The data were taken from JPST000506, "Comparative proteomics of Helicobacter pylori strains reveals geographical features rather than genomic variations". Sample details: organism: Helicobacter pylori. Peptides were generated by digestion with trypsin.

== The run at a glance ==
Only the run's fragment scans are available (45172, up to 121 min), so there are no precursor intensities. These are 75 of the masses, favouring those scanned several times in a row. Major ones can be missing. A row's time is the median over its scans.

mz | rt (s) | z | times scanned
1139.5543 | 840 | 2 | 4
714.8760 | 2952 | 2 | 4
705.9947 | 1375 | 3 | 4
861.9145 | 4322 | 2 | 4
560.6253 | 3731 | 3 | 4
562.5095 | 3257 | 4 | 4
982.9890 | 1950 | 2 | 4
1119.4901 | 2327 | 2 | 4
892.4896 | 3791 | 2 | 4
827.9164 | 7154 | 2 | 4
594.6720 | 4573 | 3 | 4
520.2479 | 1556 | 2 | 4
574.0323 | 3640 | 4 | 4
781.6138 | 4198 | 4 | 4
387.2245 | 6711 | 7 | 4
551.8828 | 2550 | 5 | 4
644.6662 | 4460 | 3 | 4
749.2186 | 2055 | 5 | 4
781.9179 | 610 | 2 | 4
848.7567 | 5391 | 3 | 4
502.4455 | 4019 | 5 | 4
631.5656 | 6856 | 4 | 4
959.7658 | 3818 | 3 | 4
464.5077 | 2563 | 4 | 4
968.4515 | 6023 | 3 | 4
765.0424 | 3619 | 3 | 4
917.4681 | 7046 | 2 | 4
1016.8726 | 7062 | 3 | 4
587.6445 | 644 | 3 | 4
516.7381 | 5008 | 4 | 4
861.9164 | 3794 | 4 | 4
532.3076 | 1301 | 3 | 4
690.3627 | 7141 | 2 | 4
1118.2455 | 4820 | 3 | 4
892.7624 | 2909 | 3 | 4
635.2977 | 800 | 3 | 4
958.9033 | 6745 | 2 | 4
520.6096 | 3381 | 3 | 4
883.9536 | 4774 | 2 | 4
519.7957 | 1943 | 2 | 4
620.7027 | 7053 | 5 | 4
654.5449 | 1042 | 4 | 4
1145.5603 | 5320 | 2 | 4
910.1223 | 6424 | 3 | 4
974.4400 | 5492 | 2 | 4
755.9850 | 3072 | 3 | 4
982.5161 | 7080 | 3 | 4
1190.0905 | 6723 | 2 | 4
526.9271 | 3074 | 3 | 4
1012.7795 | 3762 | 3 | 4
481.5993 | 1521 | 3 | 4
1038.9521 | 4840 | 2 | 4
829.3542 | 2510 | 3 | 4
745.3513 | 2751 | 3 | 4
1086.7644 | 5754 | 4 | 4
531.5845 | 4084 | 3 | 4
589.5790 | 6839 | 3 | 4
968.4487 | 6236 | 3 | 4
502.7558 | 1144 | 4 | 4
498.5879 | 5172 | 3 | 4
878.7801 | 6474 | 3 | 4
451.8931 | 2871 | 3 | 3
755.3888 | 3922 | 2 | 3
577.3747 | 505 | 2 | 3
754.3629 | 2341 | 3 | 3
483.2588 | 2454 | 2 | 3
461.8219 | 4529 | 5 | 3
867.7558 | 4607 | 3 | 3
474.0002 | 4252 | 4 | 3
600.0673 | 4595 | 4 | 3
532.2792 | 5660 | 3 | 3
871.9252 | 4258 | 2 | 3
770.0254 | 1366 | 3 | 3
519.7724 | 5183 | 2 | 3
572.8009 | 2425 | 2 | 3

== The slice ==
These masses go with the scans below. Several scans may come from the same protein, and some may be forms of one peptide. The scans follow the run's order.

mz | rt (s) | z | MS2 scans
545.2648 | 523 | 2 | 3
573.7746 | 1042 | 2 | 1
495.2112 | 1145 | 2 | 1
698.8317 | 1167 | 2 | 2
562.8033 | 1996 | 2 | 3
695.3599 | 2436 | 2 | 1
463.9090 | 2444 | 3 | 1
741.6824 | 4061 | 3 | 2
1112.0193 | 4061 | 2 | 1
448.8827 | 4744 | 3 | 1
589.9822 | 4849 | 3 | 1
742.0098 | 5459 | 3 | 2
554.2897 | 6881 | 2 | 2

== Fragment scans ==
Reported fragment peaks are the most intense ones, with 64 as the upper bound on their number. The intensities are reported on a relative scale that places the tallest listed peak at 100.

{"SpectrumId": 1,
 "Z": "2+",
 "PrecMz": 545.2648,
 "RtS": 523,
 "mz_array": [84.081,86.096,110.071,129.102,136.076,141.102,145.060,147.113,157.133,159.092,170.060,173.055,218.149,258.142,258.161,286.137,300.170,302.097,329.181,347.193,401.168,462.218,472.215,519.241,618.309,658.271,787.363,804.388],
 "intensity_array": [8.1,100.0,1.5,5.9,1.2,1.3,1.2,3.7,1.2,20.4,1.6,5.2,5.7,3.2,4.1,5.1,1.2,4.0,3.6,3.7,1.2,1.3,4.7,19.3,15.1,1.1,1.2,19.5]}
Labelled peaks:
  147.113 y1+ +K
  218.149 y2+ +A
  347.193 y3+ +E
  462.218 y4+ +D
  519.241 y5+ +G
  618.309 y6+ +V
  804.388 y7+ +W
  173.055 b2+ +DG
  286.137 b3+ +I
  472.215 b4+ +W
  129.102 y1-H2O+
  329.181 y3-H2O+
  787.363 y7-NH3+
  145.060 a2+
  258.142 a3+
  300.170 IW internal
  302.097 GDE internal
  401.168 VGDE internal
  84.081 Imm-K-NH3
  86.096 Imm-L/I
  159.092 Imm-W
Best hit: DGIWVGDEAK (99%)
Source protein: Acetone carboxylase subunit alpha (B0X64_08135, A0A293S2I2)

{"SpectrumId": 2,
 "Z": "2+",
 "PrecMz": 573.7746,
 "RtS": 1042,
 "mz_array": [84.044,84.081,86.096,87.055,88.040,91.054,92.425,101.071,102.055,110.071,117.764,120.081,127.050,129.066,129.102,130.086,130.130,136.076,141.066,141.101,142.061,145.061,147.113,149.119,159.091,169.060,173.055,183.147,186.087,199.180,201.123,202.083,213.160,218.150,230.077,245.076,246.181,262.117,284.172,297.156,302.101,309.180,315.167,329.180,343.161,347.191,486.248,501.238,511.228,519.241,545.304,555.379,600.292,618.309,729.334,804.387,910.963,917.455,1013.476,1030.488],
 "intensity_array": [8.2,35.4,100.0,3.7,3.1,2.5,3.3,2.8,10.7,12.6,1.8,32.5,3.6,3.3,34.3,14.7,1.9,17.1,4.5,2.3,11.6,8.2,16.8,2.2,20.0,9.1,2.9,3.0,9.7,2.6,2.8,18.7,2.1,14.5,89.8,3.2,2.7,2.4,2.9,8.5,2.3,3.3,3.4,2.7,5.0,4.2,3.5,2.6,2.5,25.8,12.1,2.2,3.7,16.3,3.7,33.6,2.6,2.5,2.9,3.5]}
Against scan 1, this peptide measures about 57.02 Da heavier. The peaks in common include scan 1's y1+, y2+, y3+, y5+, y6+ and y7+. Shifted by that mass: that scan's b2+ to 230.077, b3+ to 343.161.
Labelled peaks:
  147.113 y1+ +K
  218.150 y2+ +A
  347.191 y3+ +E
  519.241 y5+ +GD
  618.309 y6+ +V
  804.387 y7+ +W
  173.055 b1+ +[Carbamidomethyl]-D
  230.077 b2+ +G
  343.161 b3+ +I
  129.102 y1-H2O+
  130.086 y1-NH3+
  201.123 y2-NH3+
  329.180 y3-H2O+
  600.292 y6-H2O+
  511.228 b4-H2O+
  145.061 a1+
  202.083 a2+
  315.167 a3+
  245.076 DE internal
  84.044 Imm-E-H2O
  84.081 Imm-K-NH3
  86.096 Imm-L/I
  88.040 Imm-D
  102.055 Imm-E
  159.091 Imm-W
Best hit: [Carbamidomethyl]-DGIWVGDEAK (80%); alternatively D[Carbamidomethyl]GIWVGDEAK (10%)
Too few site-determining ions to place the modification firmly.
Source protein: Acetone carboxylase subunit alpha (B0X64_08135, A0A293S2I2)

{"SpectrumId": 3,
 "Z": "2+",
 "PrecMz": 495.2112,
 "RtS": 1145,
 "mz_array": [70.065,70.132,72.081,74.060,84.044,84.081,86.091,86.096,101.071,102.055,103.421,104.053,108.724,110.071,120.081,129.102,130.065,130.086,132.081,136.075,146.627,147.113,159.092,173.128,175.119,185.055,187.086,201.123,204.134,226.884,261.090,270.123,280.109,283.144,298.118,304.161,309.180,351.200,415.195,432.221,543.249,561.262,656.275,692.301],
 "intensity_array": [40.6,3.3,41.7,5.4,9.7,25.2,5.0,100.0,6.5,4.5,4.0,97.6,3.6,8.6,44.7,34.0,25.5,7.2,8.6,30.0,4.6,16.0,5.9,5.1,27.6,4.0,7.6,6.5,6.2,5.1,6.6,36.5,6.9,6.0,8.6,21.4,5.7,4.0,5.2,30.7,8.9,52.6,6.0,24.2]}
Labelled peaks:
  175.119 y1+ +R
  304.161 y2+ +E
  432.221 y3+ +Q
  561.262 y4+ +E
  692.301 y5+ +M
  298.118 b2+ +[Gln->pyro-Glu]-QW
  415.195 y3-NH3+
  543.249 y4-H2O+
  280.109 b2-H2O+
  84.044 a1+
  270.123 a2+
  261.090 ME internal
  101.071 Imm-Q
  102.055 Imm-E
  104.053 Imm-M
  159.092 Imm-W
Best hit: [Gln->pyro-Glu]-QWMEQER (99%)
Source protein: Acetone carboxylase subunit alpha (B0X64_08135, A0A293S2I2)

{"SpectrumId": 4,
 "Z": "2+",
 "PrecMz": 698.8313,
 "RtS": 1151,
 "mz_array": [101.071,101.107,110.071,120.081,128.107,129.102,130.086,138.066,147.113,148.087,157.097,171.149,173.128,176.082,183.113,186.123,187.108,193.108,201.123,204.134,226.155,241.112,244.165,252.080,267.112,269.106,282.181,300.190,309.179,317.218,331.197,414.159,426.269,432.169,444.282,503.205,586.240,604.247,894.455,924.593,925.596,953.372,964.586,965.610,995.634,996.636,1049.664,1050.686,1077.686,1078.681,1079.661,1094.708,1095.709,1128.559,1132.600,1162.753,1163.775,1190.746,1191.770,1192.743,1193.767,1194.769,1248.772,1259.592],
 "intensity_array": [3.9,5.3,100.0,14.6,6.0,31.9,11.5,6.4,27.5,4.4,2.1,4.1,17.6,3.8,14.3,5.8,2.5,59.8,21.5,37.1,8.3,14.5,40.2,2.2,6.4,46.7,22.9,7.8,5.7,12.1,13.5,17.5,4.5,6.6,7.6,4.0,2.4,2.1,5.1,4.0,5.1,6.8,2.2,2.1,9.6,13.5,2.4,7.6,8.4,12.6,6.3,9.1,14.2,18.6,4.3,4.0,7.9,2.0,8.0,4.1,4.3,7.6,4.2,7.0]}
Labelled peaks:
  147.113 y1+ +K
  244.165 y2+ +P
  331.197 y3+ +S
  444.282 y4+ +L
  894.455 y8+
  1128.559 y10+ +YA
  1259.592 y11+ +M
  269.106 b2+ +HM
  432.169 b3+ +Y
  503.205 b4+ +A
  604.247 b5+ +T
  953.372 b8+ +SFD
  129.102 y1-H2O+
  130.086 y1-NH3+
  226.155 y2-H2O+
  426.269 y4-H2O+
  414.159 b3-H2O+
  586.240 b5-H2O+
  241.112 a2+
  101.107 Imm-K
  110.071 Imm-H
  120.081 Imm-F
Best hit: HMYATSFDLSPK (99%)
Source protein: Acetone carboxylase subunit alpha (B0X64_08135, A0A293S2I2)
Probable second peptide in the scan: VTVVAARPGLIIGK/2 at m/z 697.45, with b2+ 201.123, y2+ 204.134, b3+ 300.190, y3+ 317.218, y9+ 924.593, b10+ 964.586, y10+ 995.634, y11+ 1094.708, y12+ 1193.767

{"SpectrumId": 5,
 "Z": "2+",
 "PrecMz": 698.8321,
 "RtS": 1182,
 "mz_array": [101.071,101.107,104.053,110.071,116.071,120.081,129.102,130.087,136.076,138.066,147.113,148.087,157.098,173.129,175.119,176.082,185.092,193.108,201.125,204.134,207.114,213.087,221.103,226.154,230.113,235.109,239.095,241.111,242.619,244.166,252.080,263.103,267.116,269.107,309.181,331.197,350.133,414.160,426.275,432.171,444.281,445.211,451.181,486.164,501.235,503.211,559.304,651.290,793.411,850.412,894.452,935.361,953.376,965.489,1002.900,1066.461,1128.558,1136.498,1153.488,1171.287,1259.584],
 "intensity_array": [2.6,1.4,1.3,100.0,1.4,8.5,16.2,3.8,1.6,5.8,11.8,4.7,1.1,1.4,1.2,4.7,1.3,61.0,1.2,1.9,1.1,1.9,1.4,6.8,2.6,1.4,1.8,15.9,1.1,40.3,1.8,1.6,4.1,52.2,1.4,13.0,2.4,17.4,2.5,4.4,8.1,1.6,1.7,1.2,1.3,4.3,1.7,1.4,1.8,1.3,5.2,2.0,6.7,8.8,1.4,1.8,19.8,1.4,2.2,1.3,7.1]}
The same precursor as scan 4. Shared peaks include that scan's b8+, y1+, y2+, y3+, y4+, y8+, y10+ and y11+.
Labelled peaks:
  147.113 y1+ +K
  244.166 y2+ +P
  331.197 y3+ +S
  444.281 y4+ +L
  559.304 y5+ +D
  793.411 y7+ +SF
  894.452 y8+ +T
  965.489 y9+ +A
  1128.558 y10+ +Y
  1259.584 y11+ +M
  269.107 b2+ +HM
  432.171 b3+ +Y
  503.211 b4+ +A
  953.376 b8+
  1066.461 b9+ +L
  1153.488 b10+ +S
  129.102 y1-H2O+
  130.087 y1-NH3+
  226.154 y2-H2O+
  426.275 y4-H2O+
  414.160 b3-H2O+
  935.361 b8-H2O+
  241.111 a2+
  157.098 SP-CO internal
  173.129 LS-CO internal
  185.092 SP internal
  201.125 LS internal
  207.114 YA-CO internal
  235.109 YA internal
  263.103 FD internal
  350.133 SFD internal
  451.181 TSFD internal
  101.107 Imm-K
  104.053 Imm-M
  110.071 Imm-H
  120.081 Imm-F
  136.076 Imm-Y
Best hit: HMYATSFDLSPK (99%)
Source protein: Acetone carboxylase subunit alpha (B0X64_08135, A0A293S2I2)

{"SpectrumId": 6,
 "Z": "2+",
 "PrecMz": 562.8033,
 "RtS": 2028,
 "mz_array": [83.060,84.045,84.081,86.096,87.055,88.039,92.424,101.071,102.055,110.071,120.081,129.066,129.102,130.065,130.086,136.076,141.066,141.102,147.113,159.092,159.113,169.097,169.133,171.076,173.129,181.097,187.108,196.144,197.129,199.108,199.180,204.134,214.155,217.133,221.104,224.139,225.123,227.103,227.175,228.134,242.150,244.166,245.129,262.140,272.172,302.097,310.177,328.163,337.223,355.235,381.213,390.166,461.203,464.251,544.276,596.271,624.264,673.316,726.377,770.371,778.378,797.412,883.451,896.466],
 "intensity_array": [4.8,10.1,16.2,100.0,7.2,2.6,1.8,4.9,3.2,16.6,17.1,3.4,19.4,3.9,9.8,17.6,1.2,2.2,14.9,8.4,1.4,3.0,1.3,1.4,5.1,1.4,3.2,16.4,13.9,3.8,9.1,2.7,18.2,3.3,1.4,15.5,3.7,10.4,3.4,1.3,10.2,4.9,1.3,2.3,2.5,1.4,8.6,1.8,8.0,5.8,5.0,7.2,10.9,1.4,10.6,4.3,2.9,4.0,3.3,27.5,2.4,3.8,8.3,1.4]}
Labelled peaks:
  147.113 y1+ +K
  310.177 y2+ +Y
  381.213 y3+ +A
  544.276 y4+ +Y
  673.316 y5+ +E
  770.371 y6+ +P
  883.451 y7+ +L
  242.150 b2+ +QL
  355.235 b3+ +L
  129.102 y1-H2O+
  130.086 y1-NH3+
  224.139 b2-H2O+
  225.123 b2-NH3+
  337.223 b3-H2O+
  726.377 b6-H2O+
  797.412 b7-H2O+
  101.071 a1+
  214.155 a2+
  199.108 PE-CO internal
  199.180 LL-CO internal
  227.103 PE internal
  227.175 LL internal
  390.166 PEY internal
  461.203 PEYA internal
  624.264 PEYAY internal
  84.045 Imm-E-H2O
  84.081 Imm-K-NH3
  86.096 Imm-L/I
  102.055 Imm-E
  136.076 Imm-Y
Best hit: QLLPEYAYK (99%)
Source protein: Acetone carboxylase subunit alpha (B0X64_08135, A0A293S2I2)

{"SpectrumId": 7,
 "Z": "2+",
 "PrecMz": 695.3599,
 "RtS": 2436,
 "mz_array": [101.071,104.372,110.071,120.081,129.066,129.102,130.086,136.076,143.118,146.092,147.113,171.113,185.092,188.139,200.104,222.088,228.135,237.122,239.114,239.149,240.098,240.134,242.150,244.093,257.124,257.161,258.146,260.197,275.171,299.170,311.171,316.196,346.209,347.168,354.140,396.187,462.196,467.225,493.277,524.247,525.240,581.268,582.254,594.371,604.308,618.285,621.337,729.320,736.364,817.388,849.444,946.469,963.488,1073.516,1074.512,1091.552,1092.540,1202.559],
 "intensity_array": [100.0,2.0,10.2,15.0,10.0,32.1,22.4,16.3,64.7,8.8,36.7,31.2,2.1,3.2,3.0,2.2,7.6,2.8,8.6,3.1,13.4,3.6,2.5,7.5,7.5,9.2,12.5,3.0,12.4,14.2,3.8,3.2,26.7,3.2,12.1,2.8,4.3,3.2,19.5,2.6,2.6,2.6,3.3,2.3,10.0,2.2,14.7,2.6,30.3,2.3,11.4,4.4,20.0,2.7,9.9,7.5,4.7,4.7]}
Labelled peaks:
  147.113 y1+ +K
  275.171 y2+ +Q
  346.209 y3+ +A
  493.277 y4+ +F
  621.337 y5+ +Q
  736.364 y6+ +D
  849.444 y7+ +L
  963.488 y8+ +N
  1091.552 y9+ +Q
  171.113 b2+ +GL
  299.170 b3+ +Q
  129.102 y1-H2O+
  130.086 y1-NH3+
  257.161 y2-H2O+
  258.146 y2-NH3+
  604.308 y5-NH3+
  946.469 y8-NH3+
  1074.512 y9-NH3+
  524.247 b5-NH3+
  143.118 a2+
  200.104 AQ internal
  228.135 NL internal
  242.150 LQ internal
  244.093 DQ internal
  257.124 QQ internal
  462.196 DQFA internal
  101.071 Imm-Q
  120.081 Imm-F
Best hit: GLQQNLDQFAQK (99%)
Source protein: TonB C-terminal domain-containing protein (EC574_07625, A0A438ZE24)

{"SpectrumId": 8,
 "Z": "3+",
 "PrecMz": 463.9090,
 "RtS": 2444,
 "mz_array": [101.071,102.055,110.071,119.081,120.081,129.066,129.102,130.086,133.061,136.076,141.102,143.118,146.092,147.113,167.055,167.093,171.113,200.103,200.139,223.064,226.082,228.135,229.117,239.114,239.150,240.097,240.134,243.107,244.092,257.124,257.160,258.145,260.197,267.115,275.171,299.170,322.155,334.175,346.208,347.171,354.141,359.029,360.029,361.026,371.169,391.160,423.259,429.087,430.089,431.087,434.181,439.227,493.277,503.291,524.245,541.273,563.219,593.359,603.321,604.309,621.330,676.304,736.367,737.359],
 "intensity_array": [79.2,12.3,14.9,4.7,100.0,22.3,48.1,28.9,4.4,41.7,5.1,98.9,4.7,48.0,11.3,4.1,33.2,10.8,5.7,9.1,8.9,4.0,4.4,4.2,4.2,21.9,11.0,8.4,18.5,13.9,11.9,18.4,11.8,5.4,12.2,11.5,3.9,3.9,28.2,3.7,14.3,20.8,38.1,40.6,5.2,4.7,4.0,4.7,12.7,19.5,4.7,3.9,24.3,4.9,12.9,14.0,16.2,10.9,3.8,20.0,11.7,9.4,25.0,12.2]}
Same neutral mass as scan 7, in a different charge state and at about the same time. The peaks in common include that scan's b2+, b3+, y1+, y2+, y3+, y4+, y5+ and y6+.
Labelled peaks:
  147.113 y1+ +K
  275.171 y2+ +Q
  346.208 y3+ +A
  493.277 y4+ +F
  621.330 y5+ +Q
  736.367 y6+ +D
  171.113 b2+ +GL
  299.170 b3+ +Q
  541.273 b5+ +QN
  129.102 y1-H2O+
  130.086 y1-NH3+
  257.160 y2-H2O+
  258.145 y2-NH3+
  604.309 y5-NH3+
  524.245 b5-NH3+
  143.118 a2+
  200.103 AQ internal
  200.139 NL-CO internal
  228.135 NL internal
  229.117 LD internal
  243.107 QN internal
  244.092 DQ internal
  257.124 QQ internal
  347.171 QFA internal
  371.169 QQN internal
  391.160 DQF internal
  101.071 Imm-Q
  120.081 Imm-F
Best hit: GLQQNLDQFAQK (99%)
Source protein: TonB C-terminal domain-containing protein (EC574_07625, A0A438ZE24)

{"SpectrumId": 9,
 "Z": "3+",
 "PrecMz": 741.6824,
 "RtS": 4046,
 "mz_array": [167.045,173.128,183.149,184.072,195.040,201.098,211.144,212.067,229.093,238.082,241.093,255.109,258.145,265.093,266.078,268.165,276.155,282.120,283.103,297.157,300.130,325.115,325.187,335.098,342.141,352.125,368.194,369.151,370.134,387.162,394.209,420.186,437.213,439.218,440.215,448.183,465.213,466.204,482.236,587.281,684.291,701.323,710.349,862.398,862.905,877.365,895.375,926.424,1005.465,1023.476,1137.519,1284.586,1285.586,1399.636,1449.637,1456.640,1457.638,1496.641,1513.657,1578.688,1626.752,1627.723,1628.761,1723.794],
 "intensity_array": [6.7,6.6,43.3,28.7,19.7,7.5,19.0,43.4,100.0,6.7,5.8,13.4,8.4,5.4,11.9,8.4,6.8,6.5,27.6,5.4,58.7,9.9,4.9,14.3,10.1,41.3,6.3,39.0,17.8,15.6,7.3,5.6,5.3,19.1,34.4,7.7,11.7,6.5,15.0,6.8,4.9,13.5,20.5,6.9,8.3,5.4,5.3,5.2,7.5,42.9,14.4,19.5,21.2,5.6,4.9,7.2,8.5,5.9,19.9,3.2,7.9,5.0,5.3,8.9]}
Labelled peaks:
  276.155 y2+ +EK
  439.218 y3+ +Y
  710.349 y5+ +RD
  926.424 y7+ +TD
  1023.476 y8+ +P
  1137.519 y9+ +N
  1284.586 y10+ +F
  1456.640 y12+ +GD
  1513.657 y13+ +G
  1626.752 y14+ +L
  1723.794 y15+ +P
  862.398 y15++
  229.093 b2+ +NN
  300.130 b3+ +A
  387.162 b4+ +S
  258.145 y2-H2O+
  1005.465 y8-H2O+
  212.067 b2-NH3+
  282.120 b3-H2O+
  283.103 b3-NH3+
  369.151 b4-H2O+
  370.134 b4-NH3+
  482.236 b5-H2O+
  201.098 a2+
  183.149 LP-CO internal
  211.144 LP internal
  268.165 PLG internal
  325.187 PLGG internal
  440.215 PLGGD internal
  587.281 PLGGDF internal
  862.905 y15++ M+1
  1285.586 y10+ M+1
  1457.638 y12+ M+1
Best hit: NNASLPLGGDFNPTDRDYEK (99%)
Source protein: Acetone carboxylase subunit alpha (B0X64_08135, A0A293S2I2)

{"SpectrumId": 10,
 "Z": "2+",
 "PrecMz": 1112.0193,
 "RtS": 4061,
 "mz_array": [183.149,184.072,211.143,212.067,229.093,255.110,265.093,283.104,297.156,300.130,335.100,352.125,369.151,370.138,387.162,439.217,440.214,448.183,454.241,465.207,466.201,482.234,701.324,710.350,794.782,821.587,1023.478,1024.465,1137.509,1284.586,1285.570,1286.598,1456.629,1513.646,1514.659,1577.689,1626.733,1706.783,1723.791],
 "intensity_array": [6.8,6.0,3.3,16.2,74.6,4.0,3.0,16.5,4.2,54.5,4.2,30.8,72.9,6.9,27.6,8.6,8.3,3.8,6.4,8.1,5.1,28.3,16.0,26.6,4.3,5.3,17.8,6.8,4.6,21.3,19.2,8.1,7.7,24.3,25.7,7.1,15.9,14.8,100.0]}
The same neutral mass as scan 9, in a different charge state and at about the same time. The peaks in common include scan 9's y5+, y8+, y9+, y10+, y12+, y13+, y14+ and y15+.
Labelled peaks:
  439.217 y3+ +YEK
  710.350 y5+ +RD
  1023.478 y8+ +PTD
  1137.509 y9+ +N
  1284.586 y10+ +F
  1456.629 y12+ +GD
  1513.646 y13+ +G
  1626.733 y14+ +L
  1723.791 y15+ +P
  229.093 b2+ +NN
  300.130 b3+ +A
  387.162 b4+ +S
  1706.783 y15-NH3+
  212.067 b2-NH3+
  283.104 b3-NH3+
  369.151 b4-H2O+
  370.138 b4-NH3+
  482.234 b5-H2O+
  183.149 LP-CO internal
  211.143 LP internal
  440.214 PLGGD internal
  1514.659 y13+ M+1
Best hit: NNASLPLGGDFNPTDRDYEK (99%)
Source protein: Acetone carboxylase subunit alpha (B0X64_08135, A0A293S2I2)

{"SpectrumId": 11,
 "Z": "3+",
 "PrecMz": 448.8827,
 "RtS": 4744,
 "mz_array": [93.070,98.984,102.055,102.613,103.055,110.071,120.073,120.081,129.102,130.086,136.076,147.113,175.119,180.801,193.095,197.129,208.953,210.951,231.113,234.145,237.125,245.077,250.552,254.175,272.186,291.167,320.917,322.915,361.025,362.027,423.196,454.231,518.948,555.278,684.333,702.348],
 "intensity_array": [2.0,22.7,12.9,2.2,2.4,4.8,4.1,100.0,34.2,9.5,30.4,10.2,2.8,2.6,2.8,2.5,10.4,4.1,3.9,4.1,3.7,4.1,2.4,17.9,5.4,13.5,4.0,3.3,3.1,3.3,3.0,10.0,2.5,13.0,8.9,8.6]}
Labelled peaks:
  147.113 y1+ +K
  234.145 y2+ +S
  291.167 y3+ +G
  454.231 y4+ +Y
  555.278 y5+ +T
  702.348 y6+ +F
  245.077 b2+ +ED
  129.102 y1-H2O+
  130.086 y1-NH3+
  684.333 y6-H2O+
  102.055 a1+
  120.081 Imm-F
  136.076 Imm-Y
Best hit: EDELGVFTYGSK (99%)
Source protein: Acetone carboxylase subunit alpha (B0X64_08135, A0A293S2I2)

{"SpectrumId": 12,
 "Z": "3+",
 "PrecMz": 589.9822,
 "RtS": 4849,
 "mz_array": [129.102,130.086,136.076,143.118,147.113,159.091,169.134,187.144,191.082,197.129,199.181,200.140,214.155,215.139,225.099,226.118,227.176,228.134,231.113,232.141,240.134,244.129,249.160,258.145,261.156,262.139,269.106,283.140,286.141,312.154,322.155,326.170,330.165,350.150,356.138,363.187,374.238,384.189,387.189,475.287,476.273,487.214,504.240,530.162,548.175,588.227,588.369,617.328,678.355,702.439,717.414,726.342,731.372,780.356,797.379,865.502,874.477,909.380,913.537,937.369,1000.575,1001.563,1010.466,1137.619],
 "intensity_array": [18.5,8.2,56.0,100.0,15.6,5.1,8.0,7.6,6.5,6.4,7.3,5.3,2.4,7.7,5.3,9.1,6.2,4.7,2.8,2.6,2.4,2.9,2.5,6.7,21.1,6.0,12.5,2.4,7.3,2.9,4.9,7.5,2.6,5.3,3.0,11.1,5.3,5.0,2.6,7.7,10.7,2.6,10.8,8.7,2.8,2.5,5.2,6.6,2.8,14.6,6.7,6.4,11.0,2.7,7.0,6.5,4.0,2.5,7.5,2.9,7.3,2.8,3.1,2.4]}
Labelled peaks:
  147.113 y1+ +K
  261.156 y2+ +N
  374.238 y3+ +I
  475.287 y4+ +T
  588.369 y5+ +I
  717.414 y6+ +E
  913.537 y8+ +PV
  1000.575 y9+ +S
  1137.619 y10+ +H
  286.141 b2+ +[Carbamidomethyl]-LD
  387.189 b3+ +T
  129.102 y1-H2O+
  130.086 y1-NH3+
  244.129 y2-NH3+
  143.118 a1+
  258.145 a2+
  312.154 DTI-H2O internal
  326.170 PVE internal
  330.165 DTI internal
  356.138 MHS internal
Best hit: [Carbamidomethyl]-LDTIMHSPVEITINK (65%)
Source protein: Acetone carboxylase subunit alpha (B0X64_08135, A0A293S2I2), if the peptide is right

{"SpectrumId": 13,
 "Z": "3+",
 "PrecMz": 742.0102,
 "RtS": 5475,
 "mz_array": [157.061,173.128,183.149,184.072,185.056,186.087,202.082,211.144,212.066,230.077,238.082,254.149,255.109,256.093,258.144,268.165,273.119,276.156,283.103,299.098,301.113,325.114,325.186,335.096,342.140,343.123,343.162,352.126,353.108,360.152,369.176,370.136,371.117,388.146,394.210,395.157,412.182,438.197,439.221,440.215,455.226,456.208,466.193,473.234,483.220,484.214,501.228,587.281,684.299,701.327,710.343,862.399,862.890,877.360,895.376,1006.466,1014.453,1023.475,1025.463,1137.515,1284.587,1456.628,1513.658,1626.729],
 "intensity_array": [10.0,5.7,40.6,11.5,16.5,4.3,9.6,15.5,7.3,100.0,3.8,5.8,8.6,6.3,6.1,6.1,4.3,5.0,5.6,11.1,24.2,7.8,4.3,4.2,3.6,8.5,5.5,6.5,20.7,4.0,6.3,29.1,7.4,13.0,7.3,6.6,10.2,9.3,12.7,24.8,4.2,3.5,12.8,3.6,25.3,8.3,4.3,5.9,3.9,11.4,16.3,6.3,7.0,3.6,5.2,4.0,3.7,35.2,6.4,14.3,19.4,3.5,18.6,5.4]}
Compared with scan 9, this peptide measures about 0.98 Da heavier. Shared peaks include that scan's y5+, y8+, y9+, y10+, y12+, y13+, y14+ and y15++. Shifted by that mass: that scan's b2+ to 230.077, b3+ to 301.113, b4+ to 388.146.
Labelled peaks:
  276.156 y2+ +EK
  439.221 y3+ +Y
  710.343 y5+ +RD
  1023.475 y8+ +PTD
  1137.515 y9+ +N
  1284.587 y10+ +F
  1456.628 y12+ +GD
  1513.658 y13+ +G
  1626.729 y14+ +L
  862.399 y15++ +P
  230.077 b2+ +NN[Deamidated]
  301.113 b3+ +A
  388.146 b4+ +S
  501.228 b5+ +L
  258.144 y2-H2O+
  212.066 b2-H2O+
  283.103 b3-H2O+
  370.136 b4-H2O+
  371.117 b4-NH3+
  483.220 b5-H2O+
  202.082 a2+
  273.119 a3+
  360.152 a4+
  473.234 a5+
  183.149 LP-CO internal
  211.144 LP internal
  268.165 PLG internal
  325.186 PLGG internal
  343.162 LGGD internal
  440.215 PLGGD internal
  587.281 PLGGDF internal
Best hit: NN[Deamidated]ASLPLGGDFNPTDRDYEK (60%); alternatively N[Deamidated]NASLPLGGDFNPTDRDYEK (40%)
Too few site-determining ions to place the modification firmly.
Source protein: Acetone carboxylase subunit alpha (B0X64_08135, A0A293S2I2)

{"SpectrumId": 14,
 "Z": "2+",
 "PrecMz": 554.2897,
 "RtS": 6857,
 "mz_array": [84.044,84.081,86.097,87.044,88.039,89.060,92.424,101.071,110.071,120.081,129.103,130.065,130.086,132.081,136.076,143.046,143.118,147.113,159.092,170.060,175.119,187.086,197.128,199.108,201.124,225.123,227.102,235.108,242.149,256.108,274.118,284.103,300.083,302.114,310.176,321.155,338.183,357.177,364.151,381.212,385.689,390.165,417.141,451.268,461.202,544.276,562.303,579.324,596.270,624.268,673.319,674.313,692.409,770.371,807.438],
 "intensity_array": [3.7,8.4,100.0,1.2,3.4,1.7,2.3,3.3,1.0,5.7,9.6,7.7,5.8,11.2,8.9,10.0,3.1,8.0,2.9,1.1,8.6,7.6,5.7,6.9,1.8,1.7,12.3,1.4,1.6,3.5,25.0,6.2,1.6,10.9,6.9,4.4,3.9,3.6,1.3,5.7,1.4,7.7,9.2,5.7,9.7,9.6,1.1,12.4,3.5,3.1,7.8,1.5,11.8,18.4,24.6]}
Against scan 6, the neutral mass is about 17.03 Da lighter. Shared peaks include scan 6's y1+, y2+, y3+, y4+, y5+ and y6+. Moved by the same mass: scan 6's b2+ to 225.123.
Labelled peaks:
  147.113 y1+ +K
  310.176 y2+ +Y
  381.212 y3+ +A
  544.276 y4+ +Y
  673.319 y5+ +E
  770.371 y6+ +P
  385.689 y6++
  225.123 b2+ +[Gln->pyro-Glu]-QL
  129.103 y1-H2O+
  130.086 y1-NH3+
  84.044 a1+
  197.128 a2+
  199.108 PE-CO internal
  227.102 PE internal
  235.108 YA internal
  364.151 EYA internal
  390.165 PEY internal
  461.202 PEYA internal
  624.268 PEYAY internal
  84.081 Imm-K-NH3
  86.097 Imm-L/I
  101.071 Imm-Q
  136.076 Imm-Y
Best hit: [Gln->pyro-Glu]-QLLPEYAYK (99%)
Source protein: Acetone carboxylase subunit alpha (B0X64_08135, A0A293S2I2)

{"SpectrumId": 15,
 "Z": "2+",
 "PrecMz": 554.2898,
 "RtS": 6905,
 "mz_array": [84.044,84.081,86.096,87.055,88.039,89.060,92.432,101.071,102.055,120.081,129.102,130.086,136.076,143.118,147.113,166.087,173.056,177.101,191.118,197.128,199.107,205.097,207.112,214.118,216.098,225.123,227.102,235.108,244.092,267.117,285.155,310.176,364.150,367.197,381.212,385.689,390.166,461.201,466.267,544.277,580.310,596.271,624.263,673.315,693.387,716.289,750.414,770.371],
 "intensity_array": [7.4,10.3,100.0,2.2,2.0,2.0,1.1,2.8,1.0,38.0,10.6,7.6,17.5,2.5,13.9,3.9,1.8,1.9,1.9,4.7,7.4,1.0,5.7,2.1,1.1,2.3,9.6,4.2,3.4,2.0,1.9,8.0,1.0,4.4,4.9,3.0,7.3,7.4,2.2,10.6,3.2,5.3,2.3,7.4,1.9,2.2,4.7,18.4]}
The same precursor as scan 14. The peaks in common include scan 14's b2+, y1+, y2+, y3+, y4+, y5+, y6+ and y6++.
Labelled peaks:
  147.113 y1+ +K
  310.176 y2+ +Y
  381.212 y3+ +A
  544.277 y4+ +Y
  673.315 y5+ +E
  770.371 y6+ +P
  385.689 y6++
  225.123 b2+ +[Gln->pyro-Glu]-QL
  129.102 y1-H2O+
  130.086 y1-NH3+
  207.112 b2-H2O+
  84.044 a1+
  197.128 a2+
  199.107 PE-CO internal
  227.102 PE internal
  235.108 YA internal
  364.150 EYA internal
  390.166 PEY internal
  461.201 PEYA internal
  624.263 PEYAY internal
  84.081 Imm-K-NH3
  86.096 Imm-L/I
  101.071 Imm-Q
  102.055 Imm-E
  136.076 Imm-Y
Best hit: [Gln->pyro-Glu]-QLLPEYAYK (99%)
Source protein: Acetone carboxylase subunit alpha (B0X64_08135, A0A293S2I2)

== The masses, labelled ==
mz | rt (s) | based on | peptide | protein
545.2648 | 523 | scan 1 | DGIWVGDEAK | Acetone carboxylase subunit alpha (A0A293S2I2)
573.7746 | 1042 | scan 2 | [Carbamidomethyl]-DGIWVGDEAK (site uncertain) | Acetone carboxylase subunit alpha (A0A293S2I2)
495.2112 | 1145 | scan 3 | [Gln->pyro-Glu]-QWMEQER | Acetone carboxylase subunit alpha (A0A293S2I2)
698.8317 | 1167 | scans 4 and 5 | HMYATSFDLSPK | Acetone carboxylase subunit alpha (A0A293S2I2)
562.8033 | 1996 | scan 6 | QLLPEYAYK | Acetone carboxylase subunit alpha (A0A293S2I2)
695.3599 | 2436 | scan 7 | GLQQNLDQFAQK | TonB C-terminal domain-containing protein (A0A438ZE24)
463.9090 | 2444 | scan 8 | GLQQNLDQFAQK | TonB C-terminal domain-containing protein (A0A438ZE24)
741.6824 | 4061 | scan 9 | NNASLPLGGDFNPTDRDYEK | Acetone carboxylase subunit alpha (A0A293S2I2)
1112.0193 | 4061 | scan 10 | NNASLPLGGDFNPTDRDYEK | Acetone carboxylase subunit alpha (A0A293S2I2)
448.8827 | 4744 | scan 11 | EDELGVFTYGSK | Acetone carboxylase subunit alpha (A0A293S2I2)
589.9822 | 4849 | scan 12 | [Carbamidomethyl]-LDTIMHSPVEITINK (uncertain) | Acetone carboxylase subunit alpha (A0A293S2I2), if the peptide is right
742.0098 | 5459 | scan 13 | NN[Deamidated]ASLPLGGDFNPTDRDYEK (site uncertain) | Acetone carboxylase subunit alpha (A0A293S2I2)
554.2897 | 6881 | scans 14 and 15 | [Gln->pyro-Glu]-QLLPEYAYK | Acetone carboxylase subunit alpha (A0A293S2I2)

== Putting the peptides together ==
- Scans 1, 2, 3, 4, 5, 6, 9, 10, 11, 13, 14 and 15: 6 peptides of Acetone carboxylase subunit alpha (B0X64_08135, A0A293S2I2). These scans cover residues 560-579, 635-643, 654-663, 684-690, 704-715 and 734-745 of its 765 residues. Scan 12 may belong here too.